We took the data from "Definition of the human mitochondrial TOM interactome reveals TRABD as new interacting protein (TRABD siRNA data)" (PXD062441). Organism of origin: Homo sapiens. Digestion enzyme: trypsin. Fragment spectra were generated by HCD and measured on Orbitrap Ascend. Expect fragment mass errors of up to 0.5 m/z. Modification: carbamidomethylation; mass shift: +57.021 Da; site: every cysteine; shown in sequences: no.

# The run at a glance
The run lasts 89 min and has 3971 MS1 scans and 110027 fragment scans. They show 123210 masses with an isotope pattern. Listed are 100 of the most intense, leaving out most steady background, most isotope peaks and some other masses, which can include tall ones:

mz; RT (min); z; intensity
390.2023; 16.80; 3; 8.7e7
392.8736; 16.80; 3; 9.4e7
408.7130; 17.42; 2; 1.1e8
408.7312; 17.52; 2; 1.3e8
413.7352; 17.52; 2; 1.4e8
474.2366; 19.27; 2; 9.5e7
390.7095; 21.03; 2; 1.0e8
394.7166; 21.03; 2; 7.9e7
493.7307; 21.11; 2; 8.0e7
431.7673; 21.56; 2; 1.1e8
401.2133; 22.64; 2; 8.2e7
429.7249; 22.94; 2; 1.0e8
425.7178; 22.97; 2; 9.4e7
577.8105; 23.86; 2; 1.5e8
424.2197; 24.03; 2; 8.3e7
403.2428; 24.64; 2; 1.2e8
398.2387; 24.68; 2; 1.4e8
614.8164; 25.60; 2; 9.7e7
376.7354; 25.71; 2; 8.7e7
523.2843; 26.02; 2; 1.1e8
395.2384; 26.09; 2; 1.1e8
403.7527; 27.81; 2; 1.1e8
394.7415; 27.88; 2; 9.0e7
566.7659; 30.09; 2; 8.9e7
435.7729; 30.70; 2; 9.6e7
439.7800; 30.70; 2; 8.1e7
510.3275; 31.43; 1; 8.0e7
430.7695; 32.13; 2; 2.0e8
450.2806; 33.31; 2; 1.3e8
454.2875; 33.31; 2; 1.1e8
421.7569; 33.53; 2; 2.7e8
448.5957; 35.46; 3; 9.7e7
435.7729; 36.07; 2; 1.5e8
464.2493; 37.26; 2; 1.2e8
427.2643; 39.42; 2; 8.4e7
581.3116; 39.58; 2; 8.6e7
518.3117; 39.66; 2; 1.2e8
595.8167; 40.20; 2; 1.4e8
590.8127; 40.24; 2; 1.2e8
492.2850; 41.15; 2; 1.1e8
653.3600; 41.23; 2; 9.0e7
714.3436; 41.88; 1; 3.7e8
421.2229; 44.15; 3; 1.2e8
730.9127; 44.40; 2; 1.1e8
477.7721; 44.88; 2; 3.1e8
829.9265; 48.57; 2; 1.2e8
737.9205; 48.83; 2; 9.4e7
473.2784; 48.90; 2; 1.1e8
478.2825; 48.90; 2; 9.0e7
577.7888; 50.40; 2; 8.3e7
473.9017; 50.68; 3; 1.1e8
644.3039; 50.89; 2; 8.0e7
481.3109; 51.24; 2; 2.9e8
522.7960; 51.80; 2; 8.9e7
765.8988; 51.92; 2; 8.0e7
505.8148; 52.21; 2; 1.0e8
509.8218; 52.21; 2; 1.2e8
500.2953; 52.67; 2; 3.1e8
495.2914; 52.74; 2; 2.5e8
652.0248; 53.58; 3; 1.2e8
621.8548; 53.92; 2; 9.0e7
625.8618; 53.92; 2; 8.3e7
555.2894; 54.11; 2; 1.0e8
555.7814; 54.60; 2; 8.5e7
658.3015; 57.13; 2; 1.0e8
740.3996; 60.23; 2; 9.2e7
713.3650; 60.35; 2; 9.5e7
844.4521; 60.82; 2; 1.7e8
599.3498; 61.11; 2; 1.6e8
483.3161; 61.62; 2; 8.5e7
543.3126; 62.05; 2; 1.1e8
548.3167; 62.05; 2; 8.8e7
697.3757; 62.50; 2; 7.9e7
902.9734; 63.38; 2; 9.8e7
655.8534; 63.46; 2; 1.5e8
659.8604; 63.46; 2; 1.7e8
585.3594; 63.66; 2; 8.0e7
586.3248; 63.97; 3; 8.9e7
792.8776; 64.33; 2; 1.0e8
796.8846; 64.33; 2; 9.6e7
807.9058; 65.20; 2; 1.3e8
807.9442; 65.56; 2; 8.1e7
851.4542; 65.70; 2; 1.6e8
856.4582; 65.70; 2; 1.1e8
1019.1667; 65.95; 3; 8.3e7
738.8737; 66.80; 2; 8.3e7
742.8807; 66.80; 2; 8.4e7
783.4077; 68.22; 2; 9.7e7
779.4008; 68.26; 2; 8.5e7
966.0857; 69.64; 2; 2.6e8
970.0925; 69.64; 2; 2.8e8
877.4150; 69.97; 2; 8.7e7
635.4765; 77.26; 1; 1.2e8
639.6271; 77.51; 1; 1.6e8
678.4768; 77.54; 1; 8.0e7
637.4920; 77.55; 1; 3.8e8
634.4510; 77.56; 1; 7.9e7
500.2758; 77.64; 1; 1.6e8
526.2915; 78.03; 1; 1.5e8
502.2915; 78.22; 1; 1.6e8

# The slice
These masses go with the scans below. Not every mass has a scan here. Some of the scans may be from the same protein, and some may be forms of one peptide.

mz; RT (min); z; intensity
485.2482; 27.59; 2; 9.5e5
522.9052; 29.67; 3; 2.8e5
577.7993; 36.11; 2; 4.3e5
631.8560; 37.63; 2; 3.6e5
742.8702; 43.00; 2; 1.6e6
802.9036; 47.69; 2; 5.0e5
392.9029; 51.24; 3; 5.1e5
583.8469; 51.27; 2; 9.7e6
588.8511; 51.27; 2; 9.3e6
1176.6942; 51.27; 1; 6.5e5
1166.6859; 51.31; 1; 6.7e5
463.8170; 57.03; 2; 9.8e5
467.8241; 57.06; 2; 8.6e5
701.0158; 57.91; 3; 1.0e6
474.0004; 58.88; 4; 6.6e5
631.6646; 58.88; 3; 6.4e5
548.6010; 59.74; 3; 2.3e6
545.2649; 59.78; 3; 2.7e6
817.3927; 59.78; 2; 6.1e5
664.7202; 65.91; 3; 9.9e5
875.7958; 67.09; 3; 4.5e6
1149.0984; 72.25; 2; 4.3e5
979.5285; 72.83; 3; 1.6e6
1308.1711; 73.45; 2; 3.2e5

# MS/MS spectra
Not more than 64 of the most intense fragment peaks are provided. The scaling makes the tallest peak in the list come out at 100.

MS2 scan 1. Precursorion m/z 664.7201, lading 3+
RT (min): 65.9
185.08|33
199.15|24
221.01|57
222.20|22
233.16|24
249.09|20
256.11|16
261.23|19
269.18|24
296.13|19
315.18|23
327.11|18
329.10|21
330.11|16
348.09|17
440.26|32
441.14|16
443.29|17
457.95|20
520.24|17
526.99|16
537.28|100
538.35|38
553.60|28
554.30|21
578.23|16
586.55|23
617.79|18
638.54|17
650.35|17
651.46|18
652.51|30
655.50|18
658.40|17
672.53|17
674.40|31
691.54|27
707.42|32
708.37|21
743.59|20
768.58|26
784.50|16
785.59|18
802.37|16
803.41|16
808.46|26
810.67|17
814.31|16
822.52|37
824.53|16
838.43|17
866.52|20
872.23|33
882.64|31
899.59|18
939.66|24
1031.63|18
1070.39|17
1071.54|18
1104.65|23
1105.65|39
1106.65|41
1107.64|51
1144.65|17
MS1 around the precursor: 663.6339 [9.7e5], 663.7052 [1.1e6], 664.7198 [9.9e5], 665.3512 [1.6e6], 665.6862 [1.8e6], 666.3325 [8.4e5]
Matches:
1. IFSSVQWLSGVK(+8.01)PVLSTK(+8.01), 0.98
Assigned peaks: 233.16 (a2), 256.11 (y2), 261.23 (b2), 348.09 (b3), 520.24 (y14+++), 553.60 (b10++), 578.23 (y16+++), 652.51 (y6), 866.52 (y16++), 1031.63 (y10), 1105.65 (b10), 1144.65 (y11)

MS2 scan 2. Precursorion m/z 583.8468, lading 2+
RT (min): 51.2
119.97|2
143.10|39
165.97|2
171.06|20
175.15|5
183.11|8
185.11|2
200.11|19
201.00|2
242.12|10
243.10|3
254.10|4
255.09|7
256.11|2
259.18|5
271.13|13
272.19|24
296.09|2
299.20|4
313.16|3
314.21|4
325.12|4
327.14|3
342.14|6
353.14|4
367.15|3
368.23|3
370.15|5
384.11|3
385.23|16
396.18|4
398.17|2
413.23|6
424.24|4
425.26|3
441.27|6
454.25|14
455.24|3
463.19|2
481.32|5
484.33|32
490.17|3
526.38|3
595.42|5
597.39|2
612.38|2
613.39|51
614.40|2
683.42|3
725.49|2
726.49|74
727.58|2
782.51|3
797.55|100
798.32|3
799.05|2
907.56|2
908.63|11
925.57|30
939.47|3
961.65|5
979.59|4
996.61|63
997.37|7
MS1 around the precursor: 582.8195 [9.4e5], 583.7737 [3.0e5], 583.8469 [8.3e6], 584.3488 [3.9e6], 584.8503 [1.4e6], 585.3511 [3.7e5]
Matches:
1. AVAQALEVIPR, 0.99
Assigned peaks: 143.10 (a2), 171.06 (b2), 175.15 (y1), 242.12 (b3), 254.10 (y2-H2O), 255.09 (y2-NH3), 272.19 (y2), 342.14 (a4), 353.14 (b4-NH3), 368.23 (y3-NH3), 370.15 (b4), 385.23 (y3), 413.23 (a5), 424.24 (b5-NH3), 441.27 (b5), 454.25 (y8-H2O++), 484.33 (y4), 526.38 (a6), 595.42 (y5-H2O), 613.39 (y5), 614.40 (y5 iso1), 683.42 (b7), 726.49 (y6), 727.58 (y6 iso1), 782.51 (b8), 797.55 (y7), 907.56 (y8-H2O), 908.63 (y8-NH3), 925.57 (y8), 979.59 (y9-NH3), 996.61 (y9)

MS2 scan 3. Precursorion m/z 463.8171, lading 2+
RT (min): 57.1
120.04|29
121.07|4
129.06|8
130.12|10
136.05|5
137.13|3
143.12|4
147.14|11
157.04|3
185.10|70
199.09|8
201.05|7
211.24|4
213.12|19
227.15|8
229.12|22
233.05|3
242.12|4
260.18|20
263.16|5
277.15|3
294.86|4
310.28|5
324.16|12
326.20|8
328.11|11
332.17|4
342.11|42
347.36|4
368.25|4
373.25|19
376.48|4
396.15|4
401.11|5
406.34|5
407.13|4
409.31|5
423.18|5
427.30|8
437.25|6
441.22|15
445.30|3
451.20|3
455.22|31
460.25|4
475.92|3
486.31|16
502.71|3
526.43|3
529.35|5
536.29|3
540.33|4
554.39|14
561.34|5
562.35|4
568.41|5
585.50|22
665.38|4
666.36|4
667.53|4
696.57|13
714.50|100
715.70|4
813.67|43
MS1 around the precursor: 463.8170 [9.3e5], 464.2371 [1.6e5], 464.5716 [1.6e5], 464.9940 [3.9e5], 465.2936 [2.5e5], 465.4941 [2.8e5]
Matches:
1. IVEVLLIK, 0.99
Assigned peaks: 129.06 (y1-H2O), 130.12 (y1-NH3), 147.14 (y1), 185.10 (a2), 213.12 (b2), 260.18 (y2), 324.16 (b3-H2O), 342.11 (b3), 373.25 (y3), 423.18 (b4-H2O), 441.22 (b4), 455.22 (precursor-H2O++), 486.31 (y4), 536.29 (b5-H2O), 554.39 (b5), 568.41 (y5-NH3), 585.50 (y5), 714.50 (y6), 813.67 (y7)

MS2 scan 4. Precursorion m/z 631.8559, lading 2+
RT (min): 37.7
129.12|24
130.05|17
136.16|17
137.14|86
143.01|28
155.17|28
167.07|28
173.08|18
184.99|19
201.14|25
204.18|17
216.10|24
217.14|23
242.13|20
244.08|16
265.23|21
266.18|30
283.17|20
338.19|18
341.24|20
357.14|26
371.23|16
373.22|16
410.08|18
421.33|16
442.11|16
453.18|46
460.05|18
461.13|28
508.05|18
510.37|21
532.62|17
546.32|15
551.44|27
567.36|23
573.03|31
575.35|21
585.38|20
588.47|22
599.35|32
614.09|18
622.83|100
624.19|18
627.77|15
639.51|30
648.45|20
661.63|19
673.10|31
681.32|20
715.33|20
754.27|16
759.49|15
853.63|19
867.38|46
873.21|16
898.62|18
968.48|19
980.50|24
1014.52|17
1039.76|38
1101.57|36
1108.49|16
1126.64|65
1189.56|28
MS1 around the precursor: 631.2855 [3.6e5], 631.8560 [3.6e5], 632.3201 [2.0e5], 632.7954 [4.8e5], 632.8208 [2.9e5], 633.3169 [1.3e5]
Matches:
1. K(+8.01)SADTLWGIQK(+8.01), 0.99
Assigned peaks: 137.14 (y1-H2O), 155.17 (y1), 265.23 (y2-H2O), 266.18 (y2-NH3), 283.17 (y2), 410.08 (b4), 453.18 (y4), 622.83 (precursor-H2O++), 624.19 (b6), 639.51 (y5), 853.63 (y7), 867.38 (b8), 968.48 (y8), 980.50 (b9), 1039.76 (y9), 1108.49 (b10), 1126.64 (y10)

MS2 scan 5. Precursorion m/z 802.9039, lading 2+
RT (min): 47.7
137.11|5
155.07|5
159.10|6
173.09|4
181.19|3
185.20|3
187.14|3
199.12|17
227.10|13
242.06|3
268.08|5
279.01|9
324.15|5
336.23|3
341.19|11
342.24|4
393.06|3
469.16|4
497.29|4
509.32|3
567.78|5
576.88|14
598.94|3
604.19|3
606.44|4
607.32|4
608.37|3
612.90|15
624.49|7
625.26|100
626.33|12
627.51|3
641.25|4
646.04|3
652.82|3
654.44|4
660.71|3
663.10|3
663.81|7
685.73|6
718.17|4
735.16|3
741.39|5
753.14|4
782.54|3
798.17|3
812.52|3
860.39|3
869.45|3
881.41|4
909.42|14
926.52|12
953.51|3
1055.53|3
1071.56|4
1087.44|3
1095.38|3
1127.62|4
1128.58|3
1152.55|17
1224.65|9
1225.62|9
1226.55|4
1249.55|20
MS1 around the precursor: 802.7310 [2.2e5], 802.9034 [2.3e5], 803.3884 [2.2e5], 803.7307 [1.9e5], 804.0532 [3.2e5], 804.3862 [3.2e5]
Matches:
1. ILEPPEGQDEGVWK(+8.01), 0.99
Assigned peaks: 137.11 (y1-H2O), 155.07 (y1), 159.10 (W immonium), 199.12 (a2), 227.10 (b2), 324.15 (y2-NH3), 341.19 (y2), 497.29 (y4), 576.88 (y10++), 625.26 (y11++), 626.33 (y5), 627.51 (y5 iso1), 741.39 (y6), 869.45 (y7), 909.42 (y8-NH3), 926.52 (y8), 1055.53 (y9), 1152.55 (y10), 1249.55 (y11)

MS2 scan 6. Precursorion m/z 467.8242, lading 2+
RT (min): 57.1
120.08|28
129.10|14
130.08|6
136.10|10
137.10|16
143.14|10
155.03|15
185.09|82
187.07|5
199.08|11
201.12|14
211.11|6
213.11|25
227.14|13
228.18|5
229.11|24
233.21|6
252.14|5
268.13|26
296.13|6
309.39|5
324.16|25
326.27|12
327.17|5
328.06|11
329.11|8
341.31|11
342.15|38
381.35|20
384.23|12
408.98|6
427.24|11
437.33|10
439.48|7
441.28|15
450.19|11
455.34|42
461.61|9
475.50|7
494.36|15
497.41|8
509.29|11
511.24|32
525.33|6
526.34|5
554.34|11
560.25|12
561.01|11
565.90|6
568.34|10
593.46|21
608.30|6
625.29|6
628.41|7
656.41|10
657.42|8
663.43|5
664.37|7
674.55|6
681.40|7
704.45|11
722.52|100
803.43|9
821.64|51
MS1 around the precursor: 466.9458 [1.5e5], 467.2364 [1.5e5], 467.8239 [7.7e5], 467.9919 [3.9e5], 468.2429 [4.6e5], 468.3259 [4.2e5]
Against scan 3, this peptide measures about 8.01 Da heavier. Shared peaks include that scan's b2, b3, b4 and b5. Moved by the same mass: scan 3's y1 to 155.03, y2 to 268.13, y3 to 381.35, y4 to 494.36, y5 to 593.46.
Matches:
1. IVEVLLIK(+8.01), 0.99
Assigned peaks: 137.10 (y1-H2O), 155.03 (y1), 185.09 (a2), 213.11 (b2), 268.13 (y2), 324.16 (b3-H2O), 342.15 (b3), 381.35 (y3), 441.28 (b4), 494.36 (y4), 554.34 (b5), 593.46 (y5), 704.45 (y6-H2O), 722.52 (y6), 821.64 (y7)

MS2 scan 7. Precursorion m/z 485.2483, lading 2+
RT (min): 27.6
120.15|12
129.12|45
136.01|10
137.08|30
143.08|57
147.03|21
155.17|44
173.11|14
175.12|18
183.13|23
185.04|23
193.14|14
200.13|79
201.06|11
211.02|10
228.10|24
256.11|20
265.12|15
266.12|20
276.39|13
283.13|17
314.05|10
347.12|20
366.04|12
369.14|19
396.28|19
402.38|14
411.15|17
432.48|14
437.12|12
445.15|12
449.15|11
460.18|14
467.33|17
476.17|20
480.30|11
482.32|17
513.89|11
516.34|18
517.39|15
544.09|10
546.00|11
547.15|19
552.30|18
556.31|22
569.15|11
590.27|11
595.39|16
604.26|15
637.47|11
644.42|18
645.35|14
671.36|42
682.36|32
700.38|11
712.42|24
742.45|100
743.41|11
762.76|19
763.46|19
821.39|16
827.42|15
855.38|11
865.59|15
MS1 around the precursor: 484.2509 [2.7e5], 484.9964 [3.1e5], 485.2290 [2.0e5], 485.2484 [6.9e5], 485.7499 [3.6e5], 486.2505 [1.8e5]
Matches:
1. NLADCLQK(+8.01), 0.99
Assigned peaks: 137.08 (y1-H2O), 155.17 (y1), 200.13 (a2), 228.10 (b2), 283.13 (y2), 396.28 (y3), 556.31 (y4), 671.36 (y5), 742.45 (y6), 743.41 (y6 iso1), 855.38 (y7)

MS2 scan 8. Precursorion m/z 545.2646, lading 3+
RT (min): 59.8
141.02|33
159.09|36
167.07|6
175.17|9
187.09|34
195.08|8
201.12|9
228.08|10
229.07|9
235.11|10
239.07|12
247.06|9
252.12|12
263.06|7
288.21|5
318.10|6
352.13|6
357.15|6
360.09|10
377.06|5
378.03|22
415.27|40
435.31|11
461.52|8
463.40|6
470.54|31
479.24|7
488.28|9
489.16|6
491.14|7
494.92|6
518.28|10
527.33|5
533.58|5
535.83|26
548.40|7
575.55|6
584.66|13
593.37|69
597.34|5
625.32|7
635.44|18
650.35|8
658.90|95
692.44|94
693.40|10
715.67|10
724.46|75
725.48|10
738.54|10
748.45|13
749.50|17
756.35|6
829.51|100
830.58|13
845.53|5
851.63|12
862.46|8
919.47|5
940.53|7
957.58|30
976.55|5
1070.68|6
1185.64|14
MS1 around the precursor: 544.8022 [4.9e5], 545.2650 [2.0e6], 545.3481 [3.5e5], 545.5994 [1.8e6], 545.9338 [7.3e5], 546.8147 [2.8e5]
Matches:
1. GEMMDLQHGSLFLR, 0.99
Assigned peaks: 159.09 (a2), 175.17 (y1), 187.09 (b2), 288.21 (y2), 318.10 (b3), 415.27 (y7++), 435.31 (y3), 470.54 (y8-H2O++), 479.24 (y8++), 535.83 (y9++), 548.40 (y4), 593.37 (y10++), 635.44 (y5), 658.90 (y11++), 692.44 (y6), 693.40 (y6 iso1), 724.46 (y12++), 829.51 (y7), 830.58 (y7 iso1), 940.53 (y8-NH3), 957.58 (y8), 1070.68 (y9), 1185.64 (y10)

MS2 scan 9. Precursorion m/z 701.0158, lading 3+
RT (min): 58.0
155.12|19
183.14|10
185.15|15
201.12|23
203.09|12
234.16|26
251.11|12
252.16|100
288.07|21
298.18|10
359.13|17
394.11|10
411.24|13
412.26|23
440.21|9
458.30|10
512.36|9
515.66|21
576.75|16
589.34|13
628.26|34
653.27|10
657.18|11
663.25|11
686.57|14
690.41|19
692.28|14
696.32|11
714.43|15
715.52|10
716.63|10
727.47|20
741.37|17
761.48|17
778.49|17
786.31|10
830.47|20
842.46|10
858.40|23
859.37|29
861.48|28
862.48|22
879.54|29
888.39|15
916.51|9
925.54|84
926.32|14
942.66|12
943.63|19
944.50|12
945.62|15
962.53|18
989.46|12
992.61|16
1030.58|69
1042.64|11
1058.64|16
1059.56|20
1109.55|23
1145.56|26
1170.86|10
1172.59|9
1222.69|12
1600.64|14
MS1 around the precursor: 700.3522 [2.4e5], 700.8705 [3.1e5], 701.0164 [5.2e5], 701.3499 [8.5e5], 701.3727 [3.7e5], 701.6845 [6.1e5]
Matches:
1. K(+8.01)IGDEYFTFITDCK(+8.01)DPK(+8.01), 0.99
Assigned peaks: 155.12 (y1), 234.16 (y2-H2O), 252.16 (y2), 440.21 (y7++), 663.25 (y5), 696.32 (b6-H2O), 714.43 (b6), 778.49 (y6), 861.48 (b7), 879.54 (y7), 916.51 (b15-H2O++), 925.54 (b15++), 962.53 (b8), 992.61 (y8), 1109.55 (b9), 1222.69 (b10)

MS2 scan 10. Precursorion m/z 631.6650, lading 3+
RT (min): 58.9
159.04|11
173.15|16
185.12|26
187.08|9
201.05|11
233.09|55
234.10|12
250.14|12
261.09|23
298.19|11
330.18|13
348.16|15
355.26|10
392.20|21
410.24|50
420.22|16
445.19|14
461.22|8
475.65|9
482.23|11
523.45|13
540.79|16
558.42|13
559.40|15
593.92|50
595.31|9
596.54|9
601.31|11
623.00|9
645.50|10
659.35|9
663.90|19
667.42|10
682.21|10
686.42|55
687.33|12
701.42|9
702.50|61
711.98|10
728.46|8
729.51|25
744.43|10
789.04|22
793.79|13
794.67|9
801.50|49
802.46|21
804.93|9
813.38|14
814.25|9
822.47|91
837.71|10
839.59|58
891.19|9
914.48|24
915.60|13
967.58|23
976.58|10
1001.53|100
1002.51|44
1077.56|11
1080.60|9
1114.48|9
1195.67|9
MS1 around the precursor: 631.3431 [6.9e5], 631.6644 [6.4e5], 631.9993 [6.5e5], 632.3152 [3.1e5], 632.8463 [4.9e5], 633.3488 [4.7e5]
Matches:
1. LK(+8.01)GEMMDLQHGSLFLR(+10.01), 0.99
Assigned peaks: 185.12 (y1), 250.14 (b2), 298.19 (y2), 445.19 (y3), 540.79 (y9++), 558.42 (y4), 593.92 (y15+++), 645.50 (y5), 659.35 (b12-H2O++), 663.90 (y11++), 702.50 (y6), 729.51 (y12++), 793.79 (y13++), 813.38 (b7), 814.25 (b7 iso1), 822.47 (y14++), 839.59 (y7), 967.58 (y8), 1080.60 (y9), 1195.67 (y10)

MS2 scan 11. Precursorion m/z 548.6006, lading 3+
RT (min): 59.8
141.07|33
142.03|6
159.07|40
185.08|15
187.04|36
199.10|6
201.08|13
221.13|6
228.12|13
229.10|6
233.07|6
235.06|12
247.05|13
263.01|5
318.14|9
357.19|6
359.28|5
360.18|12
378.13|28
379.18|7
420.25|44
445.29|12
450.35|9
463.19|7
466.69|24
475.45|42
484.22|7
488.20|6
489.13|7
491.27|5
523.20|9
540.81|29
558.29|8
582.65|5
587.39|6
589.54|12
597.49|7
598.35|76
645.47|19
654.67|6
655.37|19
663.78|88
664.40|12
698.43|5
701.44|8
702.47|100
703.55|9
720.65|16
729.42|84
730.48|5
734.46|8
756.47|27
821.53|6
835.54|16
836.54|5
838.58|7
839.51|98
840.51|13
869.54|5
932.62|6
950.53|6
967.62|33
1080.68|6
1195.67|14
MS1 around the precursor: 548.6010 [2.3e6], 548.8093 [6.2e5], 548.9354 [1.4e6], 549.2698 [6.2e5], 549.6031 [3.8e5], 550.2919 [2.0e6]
Relative to scan 8, this peptide measures about 10.01 Da heavier. The peaks in common include scan 8's b2 and b3. Shifted by that mass: that scan's y1 to 185.08, y3 to 445.29, y4 to 558.29, y5 to 645.47, y6 to 702.47.
Matches:
1. GEMMDLQHGSLFLR(+10.01), 0.99
Assigned peaks: 159.07 (a2), 185.08 (y1), 187.04 (b2), 318.14 (b3), 420.25 (y7++), 445.29 (y3), 475.45 (y8-H2O++), 484.22 (y8++), 491.27 (b9-H2O++), 540.81 (y9++), 558.29 (y4), 589.54 (y10-H2O++), 598.35 (y10++), 645.47 (y5), 663.78 (y11++), 702.47 (y6), 703.55 (y6 iso1), 729.42 (y12++), 821.53 (y7-H2O), 839.51 (y7), 840.51 (y7 iso1), 950.53 (y8-NH3), 967.62 (y8), 1080.68 (y9), 1195.67 (y10)

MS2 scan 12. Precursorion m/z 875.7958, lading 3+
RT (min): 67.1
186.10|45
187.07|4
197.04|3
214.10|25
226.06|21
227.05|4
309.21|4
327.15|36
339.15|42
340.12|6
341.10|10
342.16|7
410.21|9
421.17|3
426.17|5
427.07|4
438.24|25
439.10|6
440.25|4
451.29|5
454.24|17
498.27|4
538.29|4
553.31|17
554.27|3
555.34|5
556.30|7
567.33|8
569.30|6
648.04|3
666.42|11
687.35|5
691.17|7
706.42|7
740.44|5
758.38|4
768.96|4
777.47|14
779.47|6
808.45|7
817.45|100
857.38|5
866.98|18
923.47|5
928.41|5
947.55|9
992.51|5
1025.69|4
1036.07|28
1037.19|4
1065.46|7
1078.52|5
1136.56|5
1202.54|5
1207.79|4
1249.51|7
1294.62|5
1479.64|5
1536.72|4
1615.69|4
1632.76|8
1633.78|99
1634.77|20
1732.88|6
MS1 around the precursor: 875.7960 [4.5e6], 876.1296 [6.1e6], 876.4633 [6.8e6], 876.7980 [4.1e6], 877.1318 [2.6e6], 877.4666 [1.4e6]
Matches:
1. NVLLDPQLVPGGGASEMAVAHALTEK(+8.01), 0.99
Assigned peaks: 186.10 (a2), 197.04 (b2-NH3), 214.10 (b2), 309.21 (b3-H2O), 327.15 (b3), 498.27 (y4), 538.29 (b5-NH3), 555.34 (b5), 569.30 (y5), 648.04 (y12++), 666.42 (b14++), 706.42 (y6), 740.44 (y15++), 768.96 (y16++), 777.47 (y7), 808.45 (y17-H2O++), 817.45 (y17++), 866.98 (y18++), 923.47 (y19++), 947.55 (y9), 992.51 (b9), 1036.07 (y21++), 1078.52 (y10), 1294.62 (y12), 1479.64 (y15), 1536.72 (y16), 1633.78 (y17), 1634.77 (y17 iso1), 1732.88 (y18)

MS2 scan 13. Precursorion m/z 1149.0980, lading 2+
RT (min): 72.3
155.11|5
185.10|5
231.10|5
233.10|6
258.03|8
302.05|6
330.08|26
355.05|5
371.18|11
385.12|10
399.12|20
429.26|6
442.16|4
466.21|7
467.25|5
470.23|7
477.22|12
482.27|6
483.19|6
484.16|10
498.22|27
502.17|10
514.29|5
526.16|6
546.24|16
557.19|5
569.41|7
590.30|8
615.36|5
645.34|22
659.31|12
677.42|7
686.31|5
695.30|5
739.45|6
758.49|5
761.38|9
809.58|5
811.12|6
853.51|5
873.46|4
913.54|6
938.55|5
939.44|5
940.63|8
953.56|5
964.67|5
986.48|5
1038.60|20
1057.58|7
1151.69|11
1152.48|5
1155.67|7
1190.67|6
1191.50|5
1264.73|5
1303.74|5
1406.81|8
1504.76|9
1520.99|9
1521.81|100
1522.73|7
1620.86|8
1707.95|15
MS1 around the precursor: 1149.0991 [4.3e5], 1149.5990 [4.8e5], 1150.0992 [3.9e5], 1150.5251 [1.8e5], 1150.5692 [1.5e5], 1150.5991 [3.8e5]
Matches:
1. DDVFLSVPCILGQNGISDLVK(+8.01), 0.99
Assigned peaks: 155.11 (y1), 231.10 (b2), 302.05 (a3), 330.08 (b3), 477.22 (b4), 482.27 (y4), 569.41 (y5), 590.30 (b5), 659.31 (b6-H2O), 677.42 (b6), 739.45 (y7), 758.49 (b7-H2O), 761.38 (y14++), 811.12 (y15++), 853.51 (y8), 873.46 (b8), 964.67 (y9-NH3), 1038.60 (y10), 1151.69 (y11), 1264.73 (y12), 1406.81 (y13-H2O), 1504.76 (y14-NH3), 1521.81 (y14), 1522.73 (y14 iso1), 1620.86 (y15), 1707.95 (y16)

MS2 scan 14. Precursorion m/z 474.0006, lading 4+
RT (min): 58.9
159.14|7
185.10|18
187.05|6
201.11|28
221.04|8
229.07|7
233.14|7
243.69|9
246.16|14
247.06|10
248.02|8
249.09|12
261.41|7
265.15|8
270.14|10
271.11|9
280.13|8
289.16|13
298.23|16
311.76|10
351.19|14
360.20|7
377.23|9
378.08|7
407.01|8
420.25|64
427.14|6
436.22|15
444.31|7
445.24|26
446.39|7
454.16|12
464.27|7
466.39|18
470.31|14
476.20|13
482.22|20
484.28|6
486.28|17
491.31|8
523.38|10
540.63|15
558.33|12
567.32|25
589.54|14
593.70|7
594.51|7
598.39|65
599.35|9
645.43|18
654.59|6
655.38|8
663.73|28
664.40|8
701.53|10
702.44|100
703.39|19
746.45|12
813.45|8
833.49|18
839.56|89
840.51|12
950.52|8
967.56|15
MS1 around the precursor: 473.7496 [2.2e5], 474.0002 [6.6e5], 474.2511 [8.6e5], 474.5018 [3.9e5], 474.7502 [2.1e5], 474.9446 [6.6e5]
Same neutral mass as scan 10, in a different charge state and at about the same time. The peaks in common include scan 10's y2, y3, y4, y5, y6, y7, y8 and y11++.
Matches:
1. LK(+8.01)GEMMDLQHGSLFLR(+10.01), 0.99
Assigned peaks: 185.10 (y1), 233.14 (b2-NH3), 289.16 (b3-H2O), 298.23 (y2), 420.25 (y7++), 436.22 (b4), 445.24 (y3), 446.39 (y3 iso1), 484.28 (y8++), 558.33 (y4), 567.32 (b5), 598.39 (y10++), 645.43 (y5), 663.73 (y11++), 702.44 (y6), 703.39 (y6 iso1), 839.56 (y7), 840.51 (y7 iso1), 950.52 (y8-NH3), 967.56 (y8)

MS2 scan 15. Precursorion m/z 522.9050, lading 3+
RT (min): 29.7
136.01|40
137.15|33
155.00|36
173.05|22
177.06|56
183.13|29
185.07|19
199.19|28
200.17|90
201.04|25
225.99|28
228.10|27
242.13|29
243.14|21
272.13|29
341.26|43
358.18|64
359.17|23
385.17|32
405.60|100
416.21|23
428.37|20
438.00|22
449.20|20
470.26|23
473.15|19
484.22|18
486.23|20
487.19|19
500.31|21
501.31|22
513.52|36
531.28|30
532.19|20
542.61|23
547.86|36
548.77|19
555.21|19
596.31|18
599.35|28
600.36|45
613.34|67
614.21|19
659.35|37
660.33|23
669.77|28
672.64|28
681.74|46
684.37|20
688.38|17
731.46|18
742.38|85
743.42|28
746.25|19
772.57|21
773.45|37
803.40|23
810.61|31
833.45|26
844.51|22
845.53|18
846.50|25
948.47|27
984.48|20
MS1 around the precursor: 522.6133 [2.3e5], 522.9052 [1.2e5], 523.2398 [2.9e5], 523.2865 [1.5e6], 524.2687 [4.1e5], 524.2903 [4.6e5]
Matches:
1. GFYDK(+8.01)DSSGWSSSK(+8.01), 0.99
Assigned peaks: 136.01 (Y immonium), 155.00 (y1), 177.06 (a2), 242.13 (y2), 416.21 (y4), 542.61 (y10++), 600.36 (y11++), 659.35 (y6), 681.74 (y12++), 746.25 (y7), 833.45 (y8), 948.47 (y9)

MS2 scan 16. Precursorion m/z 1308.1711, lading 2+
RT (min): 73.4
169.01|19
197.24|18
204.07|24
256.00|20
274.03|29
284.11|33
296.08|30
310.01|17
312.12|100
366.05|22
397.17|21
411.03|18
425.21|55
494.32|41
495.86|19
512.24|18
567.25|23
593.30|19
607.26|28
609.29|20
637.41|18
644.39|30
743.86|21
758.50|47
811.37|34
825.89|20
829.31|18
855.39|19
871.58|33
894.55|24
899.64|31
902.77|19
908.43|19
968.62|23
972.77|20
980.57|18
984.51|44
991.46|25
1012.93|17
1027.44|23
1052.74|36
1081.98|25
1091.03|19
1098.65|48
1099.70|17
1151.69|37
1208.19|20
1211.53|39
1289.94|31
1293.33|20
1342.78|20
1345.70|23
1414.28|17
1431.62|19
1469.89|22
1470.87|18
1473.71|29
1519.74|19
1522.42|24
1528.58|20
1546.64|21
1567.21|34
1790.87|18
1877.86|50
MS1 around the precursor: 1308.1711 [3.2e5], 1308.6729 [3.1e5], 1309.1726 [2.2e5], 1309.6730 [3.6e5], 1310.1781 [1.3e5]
Matches:
1. ISIPVDISDSDMMLNIINSSITTK(+8.01), 0.99
Assigned peaks: 256.00 (y2), 296.08 (b3-H2O), 411.03 (b4), 607.26 (b6-H2O), 644.39 (y6), 758.50 (y7), 871.58 (y8), 984.51 (y9), 1027.44 (b10), 1098.65 (y10), 1099.70 (y10 iso1), 1151.69 (y21++), 1208.19 (y22++), 1211.53 (y11), 1342.78 (y12), 1473.71 (y13), 1790.87 (y16), 1877.86 (y17)

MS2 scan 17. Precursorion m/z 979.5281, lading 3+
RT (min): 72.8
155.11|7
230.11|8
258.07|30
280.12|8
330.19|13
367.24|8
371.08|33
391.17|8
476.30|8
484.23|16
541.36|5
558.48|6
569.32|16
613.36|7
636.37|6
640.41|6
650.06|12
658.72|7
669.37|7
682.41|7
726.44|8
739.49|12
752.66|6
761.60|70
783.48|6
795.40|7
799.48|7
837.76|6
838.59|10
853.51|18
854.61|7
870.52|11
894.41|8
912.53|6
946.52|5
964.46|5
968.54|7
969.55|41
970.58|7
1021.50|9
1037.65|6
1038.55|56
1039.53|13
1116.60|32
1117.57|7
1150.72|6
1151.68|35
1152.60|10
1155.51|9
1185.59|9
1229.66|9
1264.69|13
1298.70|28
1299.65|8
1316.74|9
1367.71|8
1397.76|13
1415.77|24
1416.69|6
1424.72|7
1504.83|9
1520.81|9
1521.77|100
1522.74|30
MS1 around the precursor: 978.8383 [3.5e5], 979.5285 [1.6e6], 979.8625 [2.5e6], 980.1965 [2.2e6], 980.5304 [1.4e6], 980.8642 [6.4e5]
Relative to scan 13, this peptide measures about 639.38 Da heavier. The peaks in common include that scan's y5, y7, y8, y10, y11, y12, y14 and y14++. Shifted by that mass: that scan's b2 to 870.52 (b8 here), b3 to 969.55 (b9 here), b4 to 1116.60 (b10 here), b5 to 1229.66 (b11 here), b6 to 1316.74 (b12 here).
Matches:
1. GLYGIK(+8.01)DDVFLSVPCILGQNGISDLVK(+8.01), 0.99
Assigned peaks: 155.11 (y1), 367.24 (y3), 391.17 (b4), 569.32 (y5), 640.41 (b6), 650.06 (b12-H2O++), 682.41 (y6), 739.49 (y7), 761.60 (y14++), 853.51 (y8), 870.52 (b8), 964.46 (y9-NH3), 969.55 (b9), 970.58 (b9 iso1), 1021.50 (y10-NH3), 1038.55 (y10), 1039.53 (y10 iso1), 1116.60 (b10), 1117.57 (b10 iso1), 1151.68 (y11), 1152.60 (y11 iso1), 1229.66 (b11), 1264.69 (y12), 1298.70 (b12-H2O), 1316.74 (b12), 1397.76 (b13-H2O), 1415.77 (b13), 1416.69 (b13 iso1), 1424.72 (y13), 1504.83 (y14-NH3), 1521.77 (y14), 1522.74 (y14 iso1)

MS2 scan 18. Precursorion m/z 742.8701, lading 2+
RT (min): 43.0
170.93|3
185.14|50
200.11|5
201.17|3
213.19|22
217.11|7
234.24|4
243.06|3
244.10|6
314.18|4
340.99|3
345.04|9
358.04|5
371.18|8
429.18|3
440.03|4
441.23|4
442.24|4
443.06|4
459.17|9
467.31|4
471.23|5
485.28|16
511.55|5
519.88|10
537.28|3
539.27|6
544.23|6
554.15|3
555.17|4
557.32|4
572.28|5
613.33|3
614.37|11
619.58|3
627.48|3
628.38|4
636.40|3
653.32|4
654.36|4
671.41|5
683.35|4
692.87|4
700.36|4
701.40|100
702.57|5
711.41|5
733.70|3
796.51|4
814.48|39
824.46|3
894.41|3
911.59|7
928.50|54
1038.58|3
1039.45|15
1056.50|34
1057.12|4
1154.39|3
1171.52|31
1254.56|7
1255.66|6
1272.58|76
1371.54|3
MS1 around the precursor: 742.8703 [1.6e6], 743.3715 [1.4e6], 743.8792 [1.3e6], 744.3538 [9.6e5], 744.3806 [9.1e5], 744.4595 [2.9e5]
Matches:
1. LVTDQNISENWR(+10.01), 0.99
Assigned peaks: 185.14 (y1), 213.19 (b2), 314.18 (b3), 371.18 (y2), 429.18 (b4), 467.31 (y3-H2O), 485.28 (y3), 519.88 (y8-H2O++), 539.27 (b5-H2O), 557.32 (b5), 614.37 (y4), 653.32 (b6-H2O), 671.41 (b6), 683.35 (y5-H2O), 701.40 (y5), 702.57 (y5 iso1), 796.51 (y6-H2O), 814.48 (y6), 928.50 (y7), 1038.58 (y8-H2O), 1039.45 (y8-NH3), 1056.50 (y8), 1171.52 (y9), 1254.56 (y10-H2O), 1272.58 (y10)

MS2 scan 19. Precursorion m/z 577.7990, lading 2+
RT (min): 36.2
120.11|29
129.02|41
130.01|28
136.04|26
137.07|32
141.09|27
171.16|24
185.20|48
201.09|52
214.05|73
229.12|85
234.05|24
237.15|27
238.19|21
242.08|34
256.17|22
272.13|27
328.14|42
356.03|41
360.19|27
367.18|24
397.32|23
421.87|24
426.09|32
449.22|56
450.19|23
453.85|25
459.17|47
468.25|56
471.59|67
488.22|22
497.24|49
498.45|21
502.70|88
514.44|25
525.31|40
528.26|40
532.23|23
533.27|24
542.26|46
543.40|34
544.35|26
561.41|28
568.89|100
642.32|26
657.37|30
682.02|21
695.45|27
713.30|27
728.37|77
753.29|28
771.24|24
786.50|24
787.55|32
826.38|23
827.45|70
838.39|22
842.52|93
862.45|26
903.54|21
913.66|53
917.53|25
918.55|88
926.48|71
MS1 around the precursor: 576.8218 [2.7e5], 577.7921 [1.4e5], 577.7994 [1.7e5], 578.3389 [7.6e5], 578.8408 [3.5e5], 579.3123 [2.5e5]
Matches:
1. VEVVWADNSK(+8.01), 0.99
Assigned peaks: 137.07 (y1-H2O), 201.09 (a2), 229.12 (b2), 242.08 (y2), 328.14 (b3), 528.26 (y9++), 542.26 (y5), 568.89 (precursor-H2O++), 728.37 (y6), 827.45 (y7), 926.48 (y8)

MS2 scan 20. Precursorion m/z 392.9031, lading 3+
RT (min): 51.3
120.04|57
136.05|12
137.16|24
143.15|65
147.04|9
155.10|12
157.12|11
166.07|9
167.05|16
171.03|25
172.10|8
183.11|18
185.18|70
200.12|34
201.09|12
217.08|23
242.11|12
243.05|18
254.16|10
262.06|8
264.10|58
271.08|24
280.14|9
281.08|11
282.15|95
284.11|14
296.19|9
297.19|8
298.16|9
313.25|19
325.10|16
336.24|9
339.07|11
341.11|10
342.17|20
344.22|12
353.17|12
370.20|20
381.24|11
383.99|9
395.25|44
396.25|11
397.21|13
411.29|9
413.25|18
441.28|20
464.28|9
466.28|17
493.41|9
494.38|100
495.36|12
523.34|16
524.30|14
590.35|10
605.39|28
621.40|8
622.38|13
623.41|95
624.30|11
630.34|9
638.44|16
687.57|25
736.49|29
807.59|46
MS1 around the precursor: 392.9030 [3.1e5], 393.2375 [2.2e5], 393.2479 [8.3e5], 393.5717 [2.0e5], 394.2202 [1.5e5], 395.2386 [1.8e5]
Against scan 2, the neutral mass is about 10.01 Da heavier. The peaks in common include that scan's b3, b4 and b5. Shifted by that mass: that scan's y1 to 185.18, y2 to 282.15, y3 to 395.25, y4 to 494.38, y5 to 623.41.
Matches:
1. AVAQALEVIPR(+10.01), 0.99
Assigned peaks: 143.15 (a2), 185.18 (y1), 242.11 (b3), 264.10 (y2-H2O), 282.15 (y2), 353.17 (b4-NH3), 370.20 (b4), 395.25 (y3), 396.25 (y3 iso1), 441.28 (b5), 494.38 (y4), 495.36 (y4 iso1), 623.41 (y5), 624.30 (y5 iso1), 736.49 (y6), 807.59 (y7)

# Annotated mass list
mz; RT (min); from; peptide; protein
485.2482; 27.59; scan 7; NLADCLQK(+8.01); MRPL58
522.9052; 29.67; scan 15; GFYDK(+8.01)DSSGWSSSK(+8.01); DDX3X
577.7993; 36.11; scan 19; VEVVWADNSK(+8.01); UBE2O
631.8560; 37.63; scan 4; K(+8.01)SADTLWGIQK(+8.01); LDHA
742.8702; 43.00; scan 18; LVTDQNISENWR(+10.01); ACP1
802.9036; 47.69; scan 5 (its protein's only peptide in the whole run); ILEPPEGQDEGVWK(+8.01); MOB4 (rests on one peptide)
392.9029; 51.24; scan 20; AVAQALEVIPR(+10.01); CCT3
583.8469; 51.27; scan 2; AVAQALEVIPR; CCT3
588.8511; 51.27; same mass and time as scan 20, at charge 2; AVAQALEVIPR(+10.01); CCT3
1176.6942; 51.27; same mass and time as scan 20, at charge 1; AVAQALEVIPR(+10.01); CCT3
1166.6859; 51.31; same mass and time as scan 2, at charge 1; AVAQALEVIPR; CCT3
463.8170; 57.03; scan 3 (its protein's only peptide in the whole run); IVEVLLIK; RBMXL1 (rests on one peptide)
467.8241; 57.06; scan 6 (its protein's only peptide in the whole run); IVEVLLIK(+8.01); RBMXL1 (rests on one peptide)
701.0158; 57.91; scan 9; K(+8.01)IGDEYFTFITDCK(+8.01)DPK(+8.01); CCT3
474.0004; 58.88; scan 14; LK(+8.01)GEMMDLQHGSLFLR(+10.01); LDHA
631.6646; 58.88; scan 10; LK(+8.01)GEMMDLQHGSLFLR(+10.01); LDHA
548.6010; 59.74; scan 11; GEMMDLQHGSLFLR(+10.01); LDHA
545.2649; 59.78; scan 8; GEMMDLQHGSLFLR; LDHA
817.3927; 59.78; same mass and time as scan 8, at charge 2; GEMMDLQHGSLFLR; LDHA
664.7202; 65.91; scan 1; IFSSVQWLSGVK(+8.01)PVLSTK(+8.01); UBE2O
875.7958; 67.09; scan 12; NVLLDPQLVPGGGASEMAVAHALTEK(+8.01); CCT3
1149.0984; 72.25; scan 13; DDVFLSVPCILGQNGISDLVK(+8.01); LDHA
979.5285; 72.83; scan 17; GLYGIK(+8.01)DDVFLSVPCILGQNGISDLVK(+8.01); LDHA
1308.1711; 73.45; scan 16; ISIPVDISDSDMMLNIINSSITTK(+8.01); CCT3

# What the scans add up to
- Scans 1 and 19: 2 peptides of (E3-independent) E2 ubiquitin-conjugating enzyme (UBE2O, Q9C0C9). These scans cover residues 272-289 and 690-699 of its 1292 residues.
- Scans 2, 9, 12, 16 and 20: 4 peptides of T-complex protein 1 subunit gamma (CCT3, P49368). These scans cover residues 140-163, 354-370, 400-425 and 439-449 of its 545 residues.
- Scans 4, 8, 10, 11, 13, 14 and 17: 5 peptides of L-lactate dehydrogenase A chain (LDHA, P00338). These scans cover residues 58-73, 279-305 and 318-328 of its 332 residues.